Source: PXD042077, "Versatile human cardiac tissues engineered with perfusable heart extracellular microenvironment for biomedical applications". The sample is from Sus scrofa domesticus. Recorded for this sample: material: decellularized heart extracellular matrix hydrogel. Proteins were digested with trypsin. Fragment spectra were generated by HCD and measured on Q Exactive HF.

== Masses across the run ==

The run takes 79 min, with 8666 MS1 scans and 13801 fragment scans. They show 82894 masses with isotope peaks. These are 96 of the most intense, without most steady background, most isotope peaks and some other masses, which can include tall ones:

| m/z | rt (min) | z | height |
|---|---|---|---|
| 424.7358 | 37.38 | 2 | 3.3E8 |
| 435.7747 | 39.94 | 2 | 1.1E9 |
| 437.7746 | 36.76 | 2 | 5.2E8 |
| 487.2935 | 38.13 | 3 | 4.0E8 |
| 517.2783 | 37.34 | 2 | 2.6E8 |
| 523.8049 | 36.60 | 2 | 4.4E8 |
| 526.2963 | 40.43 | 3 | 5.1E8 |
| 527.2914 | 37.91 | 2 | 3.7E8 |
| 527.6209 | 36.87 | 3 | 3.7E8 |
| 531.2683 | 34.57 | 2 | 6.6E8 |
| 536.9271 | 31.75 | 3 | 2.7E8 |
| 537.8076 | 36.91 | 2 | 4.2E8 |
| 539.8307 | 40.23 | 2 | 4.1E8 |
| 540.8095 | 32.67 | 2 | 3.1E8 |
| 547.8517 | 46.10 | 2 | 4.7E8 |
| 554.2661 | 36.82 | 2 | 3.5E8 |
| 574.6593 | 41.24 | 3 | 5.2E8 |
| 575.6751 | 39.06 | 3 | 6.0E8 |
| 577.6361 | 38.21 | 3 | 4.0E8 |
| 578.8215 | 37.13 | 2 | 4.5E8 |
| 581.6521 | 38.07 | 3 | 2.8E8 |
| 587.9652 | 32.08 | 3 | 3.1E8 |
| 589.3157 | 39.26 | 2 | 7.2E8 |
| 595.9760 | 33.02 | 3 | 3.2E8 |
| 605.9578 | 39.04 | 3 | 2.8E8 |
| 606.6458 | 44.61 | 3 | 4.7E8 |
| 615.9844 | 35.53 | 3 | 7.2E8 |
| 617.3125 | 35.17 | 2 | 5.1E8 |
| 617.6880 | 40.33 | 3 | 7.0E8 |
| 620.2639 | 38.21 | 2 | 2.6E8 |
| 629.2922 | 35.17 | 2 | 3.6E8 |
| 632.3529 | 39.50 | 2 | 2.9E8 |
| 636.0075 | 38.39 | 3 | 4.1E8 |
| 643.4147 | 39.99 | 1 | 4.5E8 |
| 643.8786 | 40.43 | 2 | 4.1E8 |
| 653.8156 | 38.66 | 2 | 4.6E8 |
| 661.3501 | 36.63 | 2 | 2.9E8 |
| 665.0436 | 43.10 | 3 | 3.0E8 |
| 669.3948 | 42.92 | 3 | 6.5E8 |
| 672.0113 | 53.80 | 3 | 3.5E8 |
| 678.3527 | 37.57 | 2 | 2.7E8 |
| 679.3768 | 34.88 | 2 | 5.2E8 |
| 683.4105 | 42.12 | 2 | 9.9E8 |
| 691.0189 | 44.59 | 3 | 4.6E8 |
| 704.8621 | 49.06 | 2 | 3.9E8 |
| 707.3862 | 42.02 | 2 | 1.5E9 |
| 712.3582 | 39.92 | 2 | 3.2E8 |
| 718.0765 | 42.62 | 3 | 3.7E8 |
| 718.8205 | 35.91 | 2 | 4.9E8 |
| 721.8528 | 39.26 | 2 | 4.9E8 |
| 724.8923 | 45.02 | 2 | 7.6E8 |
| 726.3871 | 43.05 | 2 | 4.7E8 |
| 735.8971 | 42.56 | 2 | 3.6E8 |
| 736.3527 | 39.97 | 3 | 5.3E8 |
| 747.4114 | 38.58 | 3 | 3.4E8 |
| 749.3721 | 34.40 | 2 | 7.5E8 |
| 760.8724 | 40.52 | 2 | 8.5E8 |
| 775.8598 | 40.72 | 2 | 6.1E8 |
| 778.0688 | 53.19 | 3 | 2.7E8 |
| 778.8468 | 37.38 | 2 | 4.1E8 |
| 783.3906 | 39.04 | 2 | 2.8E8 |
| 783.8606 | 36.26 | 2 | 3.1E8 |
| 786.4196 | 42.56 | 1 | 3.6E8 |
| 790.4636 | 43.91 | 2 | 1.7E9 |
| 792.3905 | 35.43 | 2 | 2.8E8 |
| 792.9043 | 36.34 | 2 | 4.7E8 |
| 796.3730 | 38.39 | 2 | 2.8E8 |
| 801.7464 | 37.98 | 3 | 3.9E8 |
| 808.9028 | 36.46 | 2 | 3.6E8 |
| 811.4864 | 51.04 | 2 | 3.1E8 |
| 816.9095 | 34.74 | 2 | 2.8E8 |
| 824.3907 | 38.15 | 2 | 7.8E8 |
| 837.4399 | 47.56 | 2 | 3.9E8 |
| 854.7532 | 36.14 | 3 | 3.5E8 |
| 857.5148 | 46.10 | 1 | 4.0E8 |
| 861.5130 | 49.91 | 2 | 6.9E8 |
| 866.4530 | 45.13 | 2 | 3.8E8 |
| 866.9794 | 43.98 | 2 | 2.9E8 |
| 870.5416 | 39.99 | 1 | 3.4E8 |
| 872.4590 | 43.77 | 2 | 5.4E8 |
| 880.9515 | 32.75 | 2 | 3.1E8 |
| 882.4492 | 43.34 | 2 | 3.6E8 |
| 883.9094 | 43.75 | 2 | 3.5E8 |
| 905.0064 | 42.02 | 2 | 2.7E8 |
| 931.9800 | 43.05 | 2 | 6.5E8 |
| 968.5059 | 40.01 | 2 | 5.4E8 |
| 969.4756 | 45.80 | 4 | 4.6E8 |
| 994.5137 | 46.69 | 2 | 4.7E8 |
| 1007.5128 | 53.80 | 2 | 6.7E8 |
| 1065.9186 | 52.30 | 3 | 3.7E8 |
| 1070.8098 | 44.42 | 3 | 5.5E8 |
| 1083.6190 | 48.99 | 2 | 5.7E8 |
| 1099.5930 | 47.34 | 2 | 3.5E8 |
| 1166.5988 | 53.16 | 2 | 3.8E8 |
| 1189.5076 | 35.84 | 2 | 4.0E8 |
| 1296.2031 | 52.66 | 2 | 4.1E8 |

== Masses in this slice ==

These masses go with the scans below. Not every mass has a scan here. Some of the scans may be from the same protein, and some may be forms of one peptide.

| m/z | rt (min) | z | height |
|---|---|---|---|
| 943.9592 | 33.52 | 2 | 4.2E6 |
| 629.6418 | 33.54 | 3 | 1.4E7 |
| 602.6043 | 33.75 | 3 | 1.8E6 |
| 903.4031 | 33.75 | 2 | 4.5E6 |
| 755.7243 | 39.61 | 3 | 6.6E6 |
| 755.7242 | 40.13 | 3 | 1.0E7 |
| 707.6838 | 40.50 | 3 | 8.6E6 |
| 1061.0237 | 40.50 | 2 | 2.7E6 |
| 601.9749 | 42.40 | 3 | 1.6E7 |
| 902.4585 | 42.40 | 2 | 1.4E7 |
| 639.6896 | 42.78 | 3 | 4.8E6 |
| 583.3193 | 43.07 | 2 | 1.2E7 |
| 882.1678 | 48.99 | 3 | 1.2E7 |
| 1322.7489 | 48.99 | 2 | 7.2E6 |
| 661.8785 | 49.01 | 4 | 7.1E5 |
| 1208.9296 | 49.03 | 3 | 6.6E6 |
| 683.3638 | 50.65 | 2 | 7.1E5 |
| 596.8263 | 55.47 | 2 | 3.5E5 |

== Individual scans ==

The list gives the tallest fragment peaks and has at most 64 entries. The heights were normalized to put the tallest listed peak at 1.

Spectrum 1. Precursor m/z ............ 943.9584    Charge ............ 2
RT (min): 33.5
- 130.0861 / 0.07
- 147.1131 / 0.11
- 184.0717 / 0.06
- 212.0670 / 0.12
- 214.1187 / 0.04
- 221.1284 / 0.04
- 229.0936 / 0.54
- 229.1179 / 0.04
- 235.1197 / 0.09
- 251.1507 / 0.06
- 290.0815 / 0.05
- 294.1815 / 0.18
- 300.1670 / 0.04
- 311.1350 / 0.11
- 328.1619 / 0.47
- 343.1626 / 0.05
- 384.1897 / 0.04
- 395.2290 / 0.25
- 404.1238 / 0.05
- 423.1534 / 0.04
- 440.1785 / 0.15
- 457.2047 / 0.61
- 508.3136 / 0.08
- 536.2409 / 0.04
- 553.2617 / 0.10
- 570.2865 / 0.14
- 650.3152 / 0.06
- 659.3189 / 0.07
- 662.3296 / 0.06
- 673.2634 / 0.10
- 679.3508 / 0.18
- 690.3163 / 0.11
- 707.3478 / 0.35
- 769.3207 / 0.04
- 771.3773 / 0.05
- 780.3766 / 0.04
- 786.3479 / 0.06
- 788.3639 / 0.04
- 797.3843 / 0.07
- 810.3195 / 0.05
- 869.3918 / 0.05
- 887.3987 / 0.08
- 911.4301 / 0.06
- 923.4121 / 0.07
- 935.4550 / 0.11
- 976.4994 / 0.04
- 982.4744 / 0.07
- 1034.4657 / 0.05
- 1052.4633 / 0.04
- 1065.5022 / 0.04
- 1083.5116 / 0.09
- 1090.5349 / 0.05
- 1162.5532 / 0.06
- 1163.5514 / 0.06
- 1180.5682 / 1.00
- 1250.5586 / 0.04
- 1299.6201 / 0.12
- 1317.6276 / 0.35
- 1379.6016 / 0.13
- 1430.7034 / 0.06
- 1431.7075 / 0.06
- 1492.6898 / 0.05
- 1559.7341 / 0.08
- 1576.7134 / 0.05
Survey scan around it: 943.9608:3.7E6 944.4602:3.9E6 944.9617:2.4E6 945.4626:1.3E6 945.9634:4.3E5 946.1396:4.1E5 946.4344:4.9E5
Candidate: NNVEIHPTANC(cam)EITFK [near certain]
From: Titin (A0A480SN35)
What each peak is: y1-NH3 130.0861, y1 147.1131, b2-NH3 212.0670, NV internal 214.1187, b2 229.0936, VE internal 229.1179, HP internal 235.1197, IH internal 251.1507, C(cam)E internal 290.0815, y2 294.1815, a3 300.1670, b3-NH3 311.1350, b3 328.1619, NVE internal 343.1626, PTAN internal 384.1897, y3 395.2290, NC(cam)E internal 404.1238, b4-NH3 440.1785, b4 457.2047, y4 508.3136, b5-NH3 553.2617, b5 570.2865, y11-H2O++ 650.3152, y11++ 659.3189, PTANC(cam)E internal 673.2634, a6 679.3508, b6 707.3478, y13-H2O++ 771.3773, y13++ 780.3766, b14-H2O++ 788.3639, y6 797.3843, y7 911.4301, y8 982.4744, y9-H2O 1065.5022, y9 1083.5116, b10 1090.5349, y10-H2O 1162.5532, y10-NH3 1163.5514, y10 1180.5682, b11 1250.5586, y11-H2O 1299.6201, y11 1317.6276, b12 1379.6016, y12 1430.7034, y12 isotope 1431.7075, b13 1492.6898, b14-NH3 1576.7134

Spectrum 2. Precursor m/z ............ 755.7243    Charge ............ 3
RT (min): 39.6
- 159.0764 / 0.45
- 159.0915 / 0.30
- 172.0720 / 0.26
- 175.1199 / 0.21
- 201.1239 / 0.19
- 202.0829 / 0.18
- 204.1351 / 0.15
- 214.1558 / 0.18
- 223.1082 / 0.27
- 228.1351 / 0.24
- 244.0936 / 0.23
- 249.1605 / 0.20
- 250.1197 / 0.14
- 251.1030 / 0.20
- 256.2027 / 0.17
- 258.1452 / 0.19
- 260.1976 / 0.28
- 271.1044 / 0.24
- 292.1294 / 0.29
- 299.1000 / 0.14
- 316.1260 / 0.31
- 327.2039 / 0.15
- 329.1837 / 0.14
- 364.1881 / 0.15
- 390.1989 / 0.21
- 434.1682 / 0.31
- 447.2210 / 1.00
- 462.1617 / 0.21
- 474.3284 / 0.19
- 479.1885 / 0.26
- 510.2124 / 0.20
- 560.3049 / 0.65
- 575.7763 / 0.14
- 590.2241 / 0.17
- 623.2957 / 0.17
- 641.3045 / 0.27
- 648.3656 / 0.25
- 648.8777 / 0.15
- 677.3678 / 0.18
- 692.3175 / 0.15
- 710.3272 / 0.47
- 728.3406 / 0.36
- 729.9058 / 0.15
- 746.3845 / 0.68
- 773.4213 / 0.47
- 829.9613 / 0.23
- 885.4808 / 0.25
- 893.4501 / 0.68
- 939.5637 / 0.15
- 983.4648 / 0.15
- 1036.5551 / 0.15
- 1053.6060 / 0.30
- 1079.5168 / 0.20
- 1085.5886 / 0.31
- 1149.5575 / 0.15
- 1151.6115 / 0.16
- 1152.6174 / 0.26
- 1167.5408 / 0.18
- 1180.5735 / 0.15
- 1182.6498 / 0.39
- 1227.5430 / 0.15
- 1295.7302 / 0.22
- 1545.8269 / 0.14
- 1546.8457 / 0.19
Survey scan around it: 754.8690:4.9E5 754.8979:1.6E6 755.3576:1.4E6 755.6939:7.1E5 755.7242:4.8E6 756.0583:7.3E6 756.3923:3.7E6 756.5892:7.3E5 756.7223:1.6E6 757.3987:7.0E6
Candidate: SGGNYQISYLENSAH(cam)LTILK [likely]
From: Titin (A0A480SN35), if the peptide is right
What each peak is: b3 202.0829, y2 260.1976, b4-NH3 299.1000, b4 316.1260, QIS internal 329.1837, ISY internal 364.1881, b5-NH3 462.1617, y4 474.3284, b5 479.1885, b6-NH3 590.2241, y11++ 648.3656, y12++ 729.9058, y13++ 773.4213, y14++ 829.9613, y15-NH3++ 885.4808, y8 939.5637, y9 1053.6060, y10 1182.6498, y11 1295.7302, y13 1545.8269

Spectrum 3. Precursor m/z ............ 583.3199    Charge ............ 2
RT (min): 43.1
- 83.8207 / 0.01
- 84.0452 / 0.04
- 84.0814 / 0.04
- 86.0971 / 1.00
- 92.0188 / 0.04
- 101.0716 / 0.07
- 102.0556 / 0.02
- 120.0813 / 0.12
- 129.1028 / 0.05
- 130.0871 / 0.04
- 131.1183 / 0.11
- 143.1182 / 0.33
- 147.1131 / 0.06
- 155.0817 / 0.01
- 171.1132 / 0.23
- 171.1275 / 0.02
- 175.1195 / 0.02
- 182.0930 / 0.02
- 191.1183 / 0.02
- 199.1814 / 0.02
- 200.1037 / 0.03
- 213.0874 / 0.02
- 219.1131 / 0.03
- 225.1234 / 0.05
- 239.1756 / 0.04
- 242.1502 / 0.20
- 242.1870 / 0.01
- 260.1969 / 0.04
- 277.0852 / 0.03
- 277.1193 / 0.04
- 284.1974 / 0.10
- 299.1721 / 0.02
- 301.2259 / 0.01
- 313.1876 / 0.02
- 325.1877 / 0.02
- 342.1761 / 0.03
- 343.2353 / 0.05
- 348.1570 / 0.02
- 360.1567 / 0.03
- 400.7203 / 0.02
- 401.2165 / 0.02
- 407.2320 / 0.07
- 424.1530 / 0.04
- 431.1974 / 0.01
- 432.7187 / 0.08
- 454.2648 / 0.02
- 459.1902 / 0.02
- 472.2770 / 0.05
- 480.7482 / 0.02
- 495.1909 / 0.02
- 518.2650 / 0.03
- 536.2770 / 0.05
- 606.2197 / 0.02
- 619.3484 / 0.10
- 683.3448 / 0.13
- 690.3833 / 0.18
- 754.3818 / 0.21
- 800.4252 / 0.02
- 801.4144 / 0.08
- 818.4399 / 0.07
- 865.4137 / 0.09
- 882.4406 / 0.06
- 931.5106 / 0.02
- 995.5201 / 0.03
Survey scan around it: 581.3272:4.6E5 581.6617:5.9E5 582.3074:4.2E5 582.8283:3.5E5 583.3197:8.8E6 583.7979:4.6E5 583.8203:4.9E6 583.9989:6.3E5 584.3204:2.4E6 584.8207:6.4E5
Candidate: GLLQAFEM(ox)LK [near certain]
From: Titin (A0A480SN35)
What each peak is: imm(E-H2O) 84.0452, imm(K-NH3) 84.0814, imm(L/I) 86.0971, imm(Q) 101.0716, imm(E) 102.0556, imm(F) 120.0813, y1-H2O 129.1028, y1-NH3 130.0871, a2 143.1182, y1 147.1131, b2 171.1132, AF-CO internal 191.1183, QA internal 200.1037, AF internal 219.1131, LQ internal 242.1502, y2-H2O 242.1870, y2 260.1969, EM(ox) internal 277.0852, FE internal 277.1193, b3 284.1974, LQA internal 313.1876, y5++ 342.1761, y3-CH4SO 343.2353, AFE internal 348.1570, y3 407.2320, FEM(ox) internal 424.1530, y7-H2O++ 432.7187, y4-CH4SO 472.2770, AFEM(ox) internal 495.1909, y4-H2O 518.2650, y4 536.2770, y5-CH4SO 619.3484, y5 683.3448, y6-CH4SO 690.3833, y6 754.3818, y7-CH4SO 818.4399, y7-NH3 865.4137, y7 882.4406, y8 995.5201

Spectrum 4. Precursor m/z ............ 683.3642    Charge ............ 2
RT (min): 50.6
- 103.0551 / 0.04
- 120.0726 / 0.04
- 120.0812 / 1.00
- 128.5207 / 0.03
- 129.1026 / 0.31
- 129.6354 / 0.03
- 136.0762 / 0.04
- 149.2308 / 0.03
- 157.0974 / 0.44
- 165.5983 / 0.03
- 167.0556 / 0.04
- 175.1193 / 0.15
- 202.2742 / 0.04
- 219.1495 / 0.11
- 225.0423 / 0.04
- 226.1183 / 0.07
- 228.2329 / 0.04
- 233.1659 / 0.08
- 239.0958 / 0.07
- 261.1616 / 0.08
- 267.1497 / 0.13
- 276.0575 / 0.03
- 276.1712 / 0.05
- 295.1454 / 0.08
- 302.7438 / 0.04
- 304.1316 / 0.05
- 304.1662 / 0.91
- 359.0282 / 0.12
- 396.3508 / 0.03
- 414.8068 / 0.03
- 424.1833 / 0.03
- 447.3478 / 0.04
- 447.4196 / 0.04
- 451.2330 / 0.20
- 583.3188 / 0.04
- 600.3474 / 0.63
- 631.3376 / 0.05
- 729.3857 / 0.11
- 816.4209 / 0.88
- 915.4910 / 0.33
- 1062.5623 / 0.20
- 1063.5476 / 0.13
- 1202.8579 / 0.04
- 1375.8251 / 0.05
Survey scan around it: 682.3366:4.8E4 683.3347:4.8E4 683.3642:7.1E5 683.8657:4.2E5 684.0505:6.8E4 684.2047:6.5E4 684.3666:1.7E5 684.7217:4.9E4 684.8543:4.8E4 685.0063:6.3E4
Candidate: (carb)-LFFVSEPQSIR [very likely]
From: Titin (A0A480SN35)
What each peak is: imm(F) 120.0812, a1 129.1026, b1 157.0974, y1 175.1193, PQ internal 226.1183, FF-CO internal 267.1497, a2 276.1712, FF internal 295.1454, b2 304.1662, b3 451.2330, y5-NH3 583.3188, y5 600.3474, y6 729.3857, y7 816.4209, y8 915.4910, y9 1062.5623

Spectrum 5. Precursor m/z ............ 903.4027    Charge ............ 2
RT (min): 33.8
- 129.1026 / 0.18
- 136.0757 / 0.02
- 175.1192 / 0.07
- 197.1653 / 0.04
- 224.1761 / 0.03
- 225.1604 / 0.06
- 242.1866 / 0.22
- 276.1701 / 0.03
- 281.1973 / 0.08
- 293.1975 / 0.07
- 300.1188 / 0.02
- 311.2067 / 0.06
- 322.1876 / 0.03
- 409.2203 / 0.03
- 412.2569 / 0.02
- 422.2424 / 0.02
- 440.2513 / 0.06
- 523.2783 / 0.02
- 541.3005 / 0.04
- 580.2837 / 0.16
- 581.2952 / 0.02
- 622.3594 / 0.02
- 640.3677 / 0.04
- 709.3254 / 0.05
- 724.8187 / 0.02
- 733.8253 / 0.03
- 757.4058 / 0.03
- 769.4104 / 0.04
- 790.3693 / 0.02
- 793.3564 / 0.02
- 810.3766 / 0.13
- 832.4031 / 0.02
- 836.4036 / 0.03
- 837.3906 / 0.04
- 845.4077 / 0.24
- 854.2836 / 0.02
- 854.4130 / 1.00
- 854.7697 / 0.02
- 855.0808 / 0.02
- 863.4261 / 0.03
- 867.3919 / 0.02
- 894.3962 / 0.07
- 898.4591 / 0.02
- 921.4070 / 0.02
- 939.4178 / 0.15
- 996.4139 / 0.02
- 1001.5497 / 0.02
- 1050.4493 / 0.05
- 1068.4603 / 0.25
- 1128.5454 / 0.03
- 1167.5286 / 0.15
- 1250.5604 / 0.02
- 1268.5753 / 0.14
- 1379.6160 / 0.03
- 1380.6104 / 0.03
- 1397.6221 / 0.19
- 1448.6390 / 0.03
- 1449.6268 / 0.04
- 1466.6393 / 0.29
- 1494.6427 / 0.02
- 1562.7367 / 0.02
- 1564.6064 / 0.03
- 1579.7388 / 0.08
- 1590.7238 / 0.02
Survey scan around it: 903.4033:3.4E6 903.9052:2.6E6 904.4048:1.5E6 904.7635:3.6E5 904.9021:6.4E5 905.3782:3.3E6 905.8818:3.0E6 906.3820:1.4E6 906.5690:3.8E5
Candidate: KLS(ph)ETVEETEGNSFR [near certain]
From: Titin (A0A480SN35)
What each peak is: y1 175.1192, b2-H2O 224.1761, b2-NH3 225.1604, b2 242.1866, b3-H3PO4 311.2067, y2 322.1876, y3 409.2203, b4-H3PO4 440.2513, b5-H3PO4 541.3005, y5 580.2837, b6-H3PO4 640.3677, y6 709.3254, y13-H3PO4++ 733.8253, b7-H3PO4 769.4104, y14-H3PO4++ 790.3693, y7 810.3766, prec-H3PO4++ 854.4130, b7 867.3919, prec-H2O++ 894.3962, b8-H3PO4 898.4591, y8-H2O 921.4070, y8 939.4178, y9-H2O 1050.4493, y9 1068.4603, b10-H3PO4 1128.5454, y10 1167.5286, y11-H2O 1250.5604, y11 1268.5753, y12-H2O 1379.6160, y12-H2O isotope 1380.6104, y12 1397.6221, y13-H3PO4 1466.6393, y13 1564.6064, y14-H3PO4 1579.7388

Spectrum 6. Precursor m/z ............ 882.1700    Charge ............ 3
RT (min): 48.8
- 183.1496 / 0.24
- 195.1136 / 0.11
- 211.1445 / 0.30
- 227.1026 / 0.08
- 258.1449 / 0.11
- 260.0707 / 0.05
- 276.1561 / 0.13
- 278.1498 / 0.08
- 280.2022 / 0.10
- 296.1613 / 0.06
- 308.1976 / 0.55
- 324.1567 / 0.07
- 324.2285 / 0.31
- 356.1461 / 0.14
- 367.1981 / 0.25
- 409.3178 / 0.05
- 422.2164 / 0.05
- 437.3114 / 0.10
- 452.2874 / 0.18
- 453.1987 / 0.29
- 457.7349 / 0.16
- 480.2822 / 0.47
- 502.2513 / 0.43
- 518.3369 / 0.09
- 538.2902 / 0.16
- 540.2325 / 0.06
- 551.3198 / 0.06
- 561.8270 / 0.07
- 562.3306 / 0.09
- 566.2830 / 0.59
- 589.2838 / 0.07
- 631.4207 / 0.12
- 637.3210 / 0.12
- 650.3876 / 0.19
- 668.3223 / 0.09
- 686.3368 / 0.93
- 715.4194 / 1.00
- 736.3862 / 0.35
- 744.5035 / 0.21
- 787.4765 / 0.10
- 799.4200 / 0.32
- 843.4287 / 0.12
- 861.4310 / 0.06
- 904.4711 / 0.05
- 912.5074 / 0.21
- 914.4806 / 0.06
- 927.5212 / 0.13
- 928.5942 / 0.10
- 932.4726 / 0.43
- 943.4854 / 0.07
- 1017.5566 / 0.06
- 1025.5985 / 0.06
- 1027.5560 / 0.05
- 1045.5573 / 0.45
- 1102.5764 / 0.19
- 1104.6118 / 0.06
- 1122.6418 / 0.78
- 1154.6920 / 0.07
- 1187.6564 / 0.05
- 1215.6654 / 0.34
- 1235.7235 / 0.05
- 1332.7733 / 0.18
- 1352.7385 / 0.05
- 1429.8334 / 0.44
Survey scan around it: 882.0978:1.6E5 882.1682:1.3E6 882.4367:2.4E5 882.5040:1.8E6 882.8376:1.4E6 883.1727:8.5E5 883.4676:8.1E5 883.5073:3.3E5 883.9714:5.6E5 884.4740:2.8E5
Candidate: AVPPEEIPPTAIPPIPLLLPSPEEK [near certain]
From: Titin (A0A480SN35)
What each peak is: IP-CO internal 183.1496, PP internal 195.1136, IP internal 211.1445, PE internal 227.1026, y2-H2O 258.1449, y2 276.1561, PPT-H2O internal 278.1498, PPT internal 296.1613, IPP internal 308.1976, PPE internal 324.1567, IPL internal 324.2285, PEE internal 356.1461, PPTA internal 367.1981, IPLL internal 437.3114, PPEE internal 453.1987, PPTAI internal 480.2822, y4 502.2513, PPIPL internal 518.3369, PSPEE internal 540.2325, y10++ 561.8270, y10++ isotope 562.3306, PPEEI internal 566.2830, y5 589.2838, PPIPLL internal 631.4207, y6-H2O 668.3223, y6 686.3368, y13++ 715.4194, b7 736.3862, y7 799.4200, y8 912.5074, y9 1025.5985, b11 1102.5764, y10 1122.6418, b12 1215.6654, y11 1235.7235, y12 1332.7733, y13 1429.8334

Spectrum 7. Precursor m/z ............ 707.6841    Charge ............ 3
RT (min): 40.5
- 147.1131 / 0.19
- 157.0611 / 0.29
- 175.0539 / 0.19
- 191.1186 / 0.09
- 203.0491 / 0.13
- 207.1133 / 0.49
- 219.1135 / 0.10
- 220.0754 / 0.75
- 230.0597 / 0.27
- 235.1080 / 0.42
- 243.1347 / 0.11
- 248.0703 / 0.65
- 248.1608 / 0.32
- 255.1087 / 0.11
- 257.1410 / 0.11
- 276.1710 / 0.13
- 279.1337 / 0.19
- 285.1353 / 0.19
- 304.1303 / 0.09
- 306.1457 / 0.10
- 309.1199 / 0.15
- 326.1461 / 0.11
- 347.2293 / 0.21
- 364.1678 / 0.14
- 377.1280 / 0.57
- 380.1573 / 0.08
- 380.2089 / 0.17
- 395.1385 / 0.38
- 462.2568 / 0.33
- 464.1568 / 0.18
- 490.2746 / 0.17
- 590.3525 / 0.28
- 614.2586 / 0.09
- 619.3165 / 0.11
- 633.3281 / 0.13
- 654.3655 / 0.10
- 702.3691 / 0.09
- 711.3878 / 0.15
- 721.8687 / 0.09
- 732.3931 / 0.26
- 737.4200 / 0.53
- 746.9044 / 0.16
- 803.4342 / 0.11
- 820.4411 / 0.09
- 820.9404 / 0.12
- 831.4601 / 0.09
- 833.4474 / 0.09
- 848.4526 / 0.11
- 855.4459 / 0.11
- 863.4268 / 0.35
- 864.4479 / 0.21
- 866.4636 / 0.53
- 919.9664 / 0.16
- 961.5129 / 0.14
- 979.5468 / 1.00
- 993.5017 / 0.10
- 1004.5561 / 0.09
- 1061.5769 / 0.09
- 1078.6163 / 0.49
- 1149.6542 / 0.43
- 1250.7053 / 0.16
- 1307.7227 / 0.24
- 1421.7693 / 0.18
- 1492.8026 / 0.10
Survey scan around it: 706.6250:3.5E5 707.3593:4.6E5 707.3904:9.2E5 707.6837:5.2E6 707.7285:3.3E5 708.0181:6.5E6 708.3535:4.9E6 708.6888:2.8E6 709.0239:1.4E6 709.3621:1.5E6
Candidate: C(cam)SFSFANGTAVLEFKDVTK [near certain]
From: Titin (A0A480SN35)
What each peak is: y1 147.1131, FA-CO internal 191.1186, SF-CO internal 207.1133, FA internal 219.1135, a2 220.0754, b2-H2O 230.0597, SF internal 235.1080, LE internal 243.1347, b2 248.0703, y2 248.1608, FK internal 276.1710, SFA internal 306.1457, y3 347.2293, b3-H2O 377.1280, b3 395.1385, y4 462.2568, b4-H2O 464.1568, y8++ 490.2746, y5 590.3525, y12++ 654.3655, y13++ 711.3878, y6 737.4200, y14++ 746.9044, y15++ 820.4411, y15++ isotope 820.9404, y7-H2O 848.4526, y16-NH3++ 855.4459, y7 866.4636, y8 979.5468, y9 1078.6163, y10 1149.6542, y11 1250.7053, y12 1307.7227, y13 1421.7693, y14 1492.8026

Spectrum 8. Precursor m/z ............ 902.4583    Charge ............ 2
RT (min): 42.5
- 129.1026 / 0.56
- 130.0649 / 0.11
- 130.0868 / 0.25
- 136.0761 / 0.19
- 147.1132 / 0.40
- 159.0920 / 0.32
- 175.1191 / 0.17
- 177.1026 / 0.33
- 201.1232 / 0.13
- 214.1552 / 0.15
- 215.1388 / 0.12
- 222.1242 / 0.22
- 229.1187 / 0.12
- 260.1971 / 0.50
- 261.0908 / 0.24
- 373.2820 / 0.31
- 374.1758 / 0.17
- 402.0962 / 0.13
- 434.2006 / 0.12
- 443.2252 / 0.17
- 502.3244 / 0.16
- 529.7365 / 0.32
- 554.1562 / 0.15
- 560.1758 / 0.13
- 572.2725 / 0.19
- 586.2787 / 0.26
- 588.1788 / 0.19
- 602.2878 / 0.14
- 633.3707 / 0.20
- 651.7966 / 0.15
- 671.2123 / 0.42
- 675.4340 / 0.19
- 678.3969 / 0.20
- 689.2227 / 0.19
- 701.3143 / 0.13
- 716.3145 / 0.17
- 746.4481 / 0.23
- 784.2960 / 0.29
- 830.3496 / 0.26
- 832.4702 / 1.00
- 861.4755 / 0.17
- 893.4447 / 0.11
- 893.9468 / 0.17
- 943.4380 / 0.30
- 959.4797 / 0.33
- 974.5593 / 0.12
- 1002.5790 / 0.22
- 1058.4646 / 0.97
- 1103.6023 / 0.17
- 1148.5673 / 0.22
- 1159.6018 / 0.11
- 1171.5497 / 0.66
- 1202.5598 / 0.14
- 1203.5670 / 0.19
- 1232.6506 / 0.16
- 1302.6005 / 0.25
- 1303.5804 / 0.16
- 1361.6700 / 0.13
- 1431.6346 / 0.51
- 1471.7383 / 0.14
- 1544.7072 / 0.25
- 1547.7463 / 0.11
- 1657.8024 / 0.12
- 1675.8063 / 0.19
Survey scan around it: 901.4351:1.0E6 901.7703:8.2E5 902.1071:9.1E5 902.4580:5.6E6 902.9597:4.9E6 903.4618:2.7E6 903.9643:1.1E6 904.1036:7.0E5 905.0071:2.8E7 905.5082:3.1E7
Candidate: KGAGEEEEIDIMELLK [near certain]
From: Titin (A0A480SN35)
What each peak is: y1-H2O 129.1026, y1-NH3 130.0868, y1 147.1132, ID-CO internal 201.1232, ID internal 229.1187, y2 260.1971, ME internal 261.0908, y3 373.2820, IME internal 374.1758, b5 443.2252, y4 502.3244, b10++ 529.7365, b6 572.2725, b11++ 586.2787, y5 633.3707, b12++ 651.7966, b7 701.3143, b13++ 716.3145, y6 746.4481, b8 830.3496, y7 861.4755, prec-H2O++ 893.4447, prec-NH3++ 893.9468, b9 943.4380, y8 974.5593, b10 1058.4646, y9 1103.6023, b11 1171.5497, y10 1232.6506, b12 1302.6005, b13 1431.6346, b14 1544.7072, y13 1547.7463, b15 1657.8024, y15 1675.8063

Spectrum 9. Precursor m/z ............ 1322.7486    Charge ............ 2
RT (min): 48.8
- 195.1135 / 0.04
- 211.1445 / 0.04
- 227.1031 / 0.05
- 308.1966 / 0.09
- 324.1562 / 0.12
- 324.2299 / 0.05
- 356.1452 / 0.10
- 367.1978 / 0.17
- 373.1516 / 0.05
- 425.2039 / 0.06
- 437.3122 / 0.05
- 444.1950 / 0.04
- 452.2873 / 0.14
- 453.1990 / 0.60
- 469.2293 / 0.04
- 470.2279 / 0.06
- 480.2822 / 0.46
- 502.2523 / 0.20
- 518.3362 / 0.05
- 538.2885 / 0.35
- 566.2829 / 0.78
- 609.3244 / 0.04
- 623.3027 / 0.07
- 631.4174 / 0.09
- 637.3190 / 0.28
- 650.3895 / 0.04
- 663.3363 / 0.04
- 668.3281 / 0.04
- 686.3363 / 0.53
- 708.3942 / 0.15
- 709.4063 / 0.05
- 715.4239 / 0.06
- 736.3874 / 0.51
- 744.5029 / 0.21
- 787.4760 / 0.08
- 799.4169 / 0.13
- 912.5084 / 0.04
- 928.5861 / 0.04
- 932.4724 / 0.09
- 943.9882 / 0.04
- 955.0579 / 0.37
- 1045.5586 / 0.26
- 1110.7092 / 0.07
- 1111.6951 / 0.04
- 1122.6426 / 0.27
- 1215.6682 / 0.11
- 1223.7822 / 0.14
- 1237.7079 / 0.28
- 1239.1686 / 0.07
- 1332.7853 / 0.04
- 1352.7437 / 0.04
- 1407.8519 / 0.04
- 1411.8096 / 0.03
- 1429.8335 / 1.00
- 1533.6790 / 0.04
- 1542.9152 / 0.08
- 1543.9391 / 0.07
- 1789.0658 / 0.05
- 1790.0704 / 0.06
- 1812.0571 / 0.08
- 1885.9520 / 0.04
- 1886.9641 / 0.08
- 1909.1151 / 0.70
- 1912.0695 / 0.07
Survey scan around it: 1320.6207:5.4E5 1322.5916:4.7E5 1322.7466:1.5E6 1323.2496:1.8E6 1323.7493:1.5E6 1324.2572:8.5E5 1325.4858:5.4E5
The same neutral mass as scan 6, in a different charge state and at about the same time. The peaks in common include that scan's y4, y6, y7, y8, y10, y12, y13 and y13++.
Candidate: AVPPEEIPPTAIPPIPLLLPSPEEK [near certain]
From: Titin (A0A480SN35)
What each peak is: PP internal 195.1135, IP internal 211.1445, PE internal 227.1031, IPP internal 308.1966, PPE internal 324.1562, IPL internal 324.2299, PEE internal 356.1452, PPTA internal 367.1978, IPLL internal 437.3122, PPEE internal 453.1990, PEEI internal 469.2293, PPTAI internal 480.2822, y4 502.2523, PPIPL internal 518.3362, PPEEI internal 566.2829, b6 623.3027, PPIPLL internal 631.4174, PPEEIP internal 663.3363, y6-H2O 668.3281, y6 686.3363, a7 708.3942, y13++ 715.4239, b7 736.3874, y7 799.4169, y8 912.5084, y18++ 955.0579, y10 1122.6426, b12 1215.6682, y23++ 1237.7079, y12 1332.7853, y13-H2O 1411.8096, y13 1429.8335, y14 1542.9152, y17 1812.0571, y18 1909.1151

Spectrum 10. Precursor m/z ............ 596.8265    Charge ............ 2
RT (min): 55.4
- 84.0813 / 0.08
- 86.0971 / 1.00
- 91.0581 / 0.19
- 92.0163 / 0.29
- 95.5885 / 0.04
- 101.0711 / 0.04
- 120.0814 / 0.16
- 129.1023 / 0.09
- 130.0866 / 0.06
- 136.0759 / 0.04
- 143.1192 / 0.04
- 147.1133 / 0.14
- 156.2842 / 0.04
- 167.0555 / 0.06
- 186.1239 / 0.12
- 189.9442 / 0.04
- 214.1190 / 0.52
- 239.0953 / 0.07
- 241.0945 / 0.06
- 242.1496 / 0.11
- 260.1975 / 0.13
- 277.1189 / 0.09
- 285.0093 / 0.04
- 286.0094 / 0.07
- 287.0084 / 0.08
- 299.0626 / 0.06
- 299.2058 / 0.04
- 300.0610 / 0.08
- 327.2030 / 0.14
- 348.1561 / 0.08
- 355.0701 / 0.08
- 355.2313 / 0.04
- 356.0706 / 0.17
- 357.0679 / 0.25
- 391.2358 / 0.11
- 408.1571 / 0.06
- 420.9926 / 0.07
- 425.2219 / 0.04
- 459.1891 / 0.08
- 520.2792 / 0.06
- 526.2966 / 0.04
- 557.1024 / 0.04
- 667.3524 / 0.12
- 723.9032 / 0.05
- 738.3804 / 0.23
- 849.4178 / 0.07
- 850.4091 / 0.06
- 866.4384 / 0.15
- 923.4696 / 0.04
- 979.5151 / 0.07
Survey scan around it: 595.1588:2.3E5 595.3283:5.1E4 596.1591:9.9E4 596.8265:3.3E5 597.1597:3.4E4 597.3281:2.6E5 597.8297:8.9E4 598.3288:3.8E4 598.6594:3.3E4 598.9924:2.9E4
Candidate: (carb)-GLLQAFEMLK [very likely]
From: Titin (A0A480SN35)
What each peak is: imm(K-NH3) 84.0813, imm(L/I) 86.0971, imm(Q) 101.0711, imm(F) 120.0814, y1-H2O 129.1023, y1-NH3 130.0866, y1 147.1133, a2 186.1239, b2 214.1190, LQ internal 242.1496, y2 260.1975, FE internal 277.1189, a3 299.2058, b3 327.2030, AFE internal 348.1561, LLQ internal 355.2313, y3 391.2358, FEM internal 408.1571, y4 520.2792, b5 526.2966, y5 667.3524, y6 738.3804, y7-NH3 849.4178, y7 866.4384, y8 979.5151

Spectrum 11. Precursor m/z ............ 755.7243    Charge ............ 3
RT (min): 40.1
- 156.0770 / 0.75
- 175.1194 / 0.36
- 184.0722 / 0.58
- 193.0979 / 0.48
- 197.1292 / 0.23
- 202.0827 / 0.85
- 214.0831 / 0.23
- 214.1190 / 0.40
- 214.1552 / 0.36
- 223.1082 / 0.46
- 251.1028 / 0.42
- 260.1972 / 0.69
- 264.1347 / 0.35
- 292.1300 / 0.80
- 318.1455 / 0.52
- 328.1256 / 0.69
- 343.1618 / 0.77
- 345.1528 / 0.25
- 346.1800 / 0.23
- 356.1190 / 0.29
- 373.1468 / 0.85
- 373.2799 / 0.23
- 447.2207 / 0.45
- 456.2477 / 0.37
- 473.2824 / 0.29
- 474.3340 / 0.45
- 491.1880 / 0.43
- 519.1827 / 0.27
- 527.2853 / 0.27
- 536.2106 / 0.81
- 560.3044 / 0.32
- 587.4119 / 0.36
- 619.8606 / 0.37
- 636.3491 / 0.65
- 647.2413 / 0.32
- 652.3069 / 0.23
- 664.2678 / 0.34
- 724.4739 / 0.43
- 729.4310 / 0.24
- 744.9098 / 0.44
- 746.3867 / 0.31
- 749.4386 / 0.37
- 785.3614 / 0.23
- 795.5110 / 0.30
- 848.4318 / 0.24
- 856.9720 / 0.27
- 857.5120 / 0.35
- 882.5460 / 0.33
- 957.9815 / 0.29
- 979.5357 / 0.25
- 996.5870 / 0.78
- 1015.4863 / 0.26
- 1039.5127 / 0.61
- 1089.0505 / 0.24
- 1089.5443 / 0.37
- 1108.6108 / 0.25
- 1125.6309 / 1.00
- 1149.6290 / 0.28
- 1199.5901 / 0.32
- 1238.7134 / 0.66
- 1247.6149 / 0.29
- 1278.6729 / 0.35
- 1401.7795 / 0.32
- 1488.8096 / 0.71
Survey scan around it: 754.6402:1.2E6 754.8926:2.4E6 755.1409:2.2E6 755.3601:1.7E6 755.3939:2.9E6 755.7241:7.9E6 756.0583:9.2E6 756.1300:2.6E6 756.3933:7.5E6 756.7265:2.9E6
Candidate: (cam)-SGGNYQISYLENSAHLTILK [likely]
From: Titin (A0A480SN35), if the peptide is right
What each peak is: b2-H2O 184.0722, b2 202.0827, SY-CO internal 223.1082, SY internal 251.1028, y2 260.1972, YQ-CO internal 264.1347, YQ internal 292.1300, a4 345.1528, b4-NH3 356.1190, b4 373.1468, y3 373.2799, y4 474.3340, b5-NH3 519.1827, b5 536.2106, y5 587.4119, y11++ 619.8606, b6-NH3 647.2413, b6 664.2678, y6 724.4739, y13++ 744.9098, y7 795.5110, y15-NH3++ 856.9720, y8 882.5460, y9 996.5870, y10-NH3 1108.6108, y10 1125.6309, y11 1238.7134, y12 1401.7795, y13 1488.8096

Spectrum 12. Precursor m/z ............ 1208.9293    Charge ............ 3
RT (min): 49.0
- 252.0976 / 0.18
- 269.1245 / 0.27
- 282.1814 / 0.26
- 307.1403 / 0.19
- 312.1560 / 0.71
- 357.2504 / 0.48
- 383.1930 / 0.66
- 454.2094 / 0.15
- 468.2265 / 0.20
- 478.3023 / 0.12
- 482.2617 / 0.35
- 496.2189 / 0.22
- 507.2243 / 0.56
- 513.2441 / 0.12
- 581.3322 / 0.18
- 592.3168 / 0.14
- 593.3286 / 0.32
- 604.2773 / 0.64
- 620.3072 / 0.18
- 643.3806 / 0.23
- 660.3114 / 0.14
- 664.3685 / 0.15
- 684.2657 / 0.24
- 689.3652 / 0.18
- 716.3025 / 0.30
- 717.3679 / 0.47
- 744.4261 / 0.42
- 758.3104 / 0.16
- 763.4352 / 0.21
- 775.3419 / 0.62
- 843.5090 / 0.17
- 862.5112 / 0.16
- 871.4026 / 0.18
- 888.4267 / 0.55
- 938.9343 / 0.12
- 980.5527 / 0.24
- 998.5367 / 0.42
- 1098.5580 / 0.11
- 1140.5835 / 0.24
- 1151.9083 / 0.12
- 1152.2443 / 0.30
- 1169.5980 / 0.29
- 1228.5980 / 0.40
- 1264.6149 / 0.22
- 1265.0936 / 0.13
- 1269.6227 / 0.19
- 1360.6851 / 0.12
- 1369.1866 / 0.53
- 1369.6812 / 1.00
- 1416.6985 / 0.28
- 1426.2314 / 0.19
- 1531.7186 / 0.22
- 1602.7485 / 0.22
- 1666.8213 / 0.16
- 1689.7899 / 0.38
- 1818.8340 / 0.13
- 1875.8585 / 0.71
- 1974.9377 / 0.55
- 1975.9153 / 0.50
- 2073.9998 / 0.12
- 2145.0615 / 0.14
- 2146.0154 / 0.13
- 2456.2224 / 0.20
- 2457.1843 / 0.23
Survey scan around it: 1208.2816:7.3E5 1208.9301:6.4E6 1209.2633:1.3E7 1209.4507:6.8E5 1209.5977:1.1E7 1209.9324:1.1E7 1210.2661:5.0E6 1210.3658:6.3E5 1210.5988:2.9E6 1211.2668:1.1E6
Candidate: (cam)-NPPFFDIPLAPVDAVVGESADFEC(cam)HVTGTQPIK [toss-up]
From: Titin (A0A480SN35), if the peptide is right
What each peak is: b2-NH3 252.0976, b2 269.1245, PLA internal 282.1814, PVD internal 312.1560, y3 357.2504, APVD internal 383.1930, PLAPV internal 478.3023, y9-NH3++ 482.2617, b4-NH3 496.2189, PFFD internal 507.2243, b4 513.2441, PVDAVV internal 581.3322, PLAPVD internal 593.3286, PPFFD internal 604.2773, PFFDI internal 620.3072, y6 643.3806, b5 660.3114, y7 744.4261, b6-NH3 758.3104, b6 775.3419, y8 843.5090, b7-NH3 871.4026, b7 888.4267, y9 980.5527, b9 1098.5580, y10 1140.5835, y32+++ 1151.9083, y32+++ isotope 1152.2443, b10 1169.5980, y23++ 1228.5980, y11 1269.6227, y26-NH3++ 1360.6851, y26++ 1369.1866, y26++ isotope 1369.6812, y12 1416.6985, y13 1531.7186, y14 1602.7485, y15 1689.7899, y16 1818.8340, y17 1875.8585, y18 1974.9377, y19 2073.9998, y20 2145.0615, y23 2456.2224

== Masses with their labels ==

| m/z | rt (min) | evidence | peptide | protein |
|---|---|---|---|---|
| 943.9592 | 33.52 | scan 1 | NNVEIHPTANC(cam)EITFK | Titin (A0A480SN35) |
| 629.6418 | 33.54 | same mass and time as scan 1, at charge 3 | NNVEIHPTANC(cam)EITFK | Titin (A0A480SN35) |
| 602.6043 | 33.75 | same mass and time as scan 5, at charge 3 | KLS(ph)ETVEETEGNSFR | Titin (A0A480SN35) |
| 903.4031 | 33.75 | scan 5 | KLS(ph)ETVEETEGNSFR | Titin (A0A480SN35) |
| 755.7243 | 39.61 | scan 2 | SGGNYQISYLENSAH(cam)LTILK (uncertain) | Titin (A0A480SN35), if the peptide is right |
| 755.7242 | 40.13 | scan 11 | (cam)-SGGNYQISYLENSAHLTILK (uncertain) | Titin (A0A480SN35), if the peptide is right |
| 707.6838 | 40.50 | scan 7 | C(cam)SFSFANGTAVLEFKDVTK | Titin (A0A480SN35) |
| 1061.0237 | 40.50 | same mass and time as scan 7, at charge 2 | C(cam)SFSFANGTAVLEFKDVTK | Titin (A0A480SN35) |
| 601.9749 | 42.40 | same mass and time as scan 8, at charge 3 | KGAGEEEEIDIMELLK | Titin (A0A480SN35) |
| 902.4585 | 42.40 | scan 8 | KGAGEEEEIDIMELLK | Titin (A0A480SN35) |
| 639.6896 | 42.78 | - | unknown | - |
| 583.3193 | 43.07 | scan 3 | GLLQAFEM(ox)LK | Titin (A0A480SN35) |
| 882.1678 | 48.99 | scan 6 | AVPPEEIPPTAIPPIPLLLPSPEEK | Titin (A0A480SN35) |
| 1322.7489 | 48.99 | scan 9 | AVPPEEIPPTAIPPIPLLLPSPEEK | Titin (A0A480SN35) |
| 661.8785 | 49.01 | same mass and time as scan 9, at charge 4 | AVPPEEIPPTAIPPIPLLLPSPEEK | Titin (A0A480SN35) |
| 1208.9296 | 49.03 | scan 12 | (cam)-NPPFFDIPLAPVDAVVGESADFEC(cam)HVTGTQPIK (only a guess) | Titin (A0A480SN35), if the peptide is right |
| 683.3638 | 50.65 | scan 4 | (carb)-LFFVSEPQSIR | Titin (A0A480SN35) |
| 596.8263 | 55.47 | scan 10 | (carb)-GLLQAFEMLK | Titin (A0A480SN35) |

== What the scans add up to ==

- Scans 1, 3, 4, 5, 6, 7, 8, 9 and 10: 7 peptides of Titin (A0A480SN35). These scans cover residues 3721-3735, 3753-3768, 3859-3877, 3921-3931, 4036-4051, 4072-4081 and 4418-4442 of its 28113 residues. Scans 2, 11 and 12 may belong here too.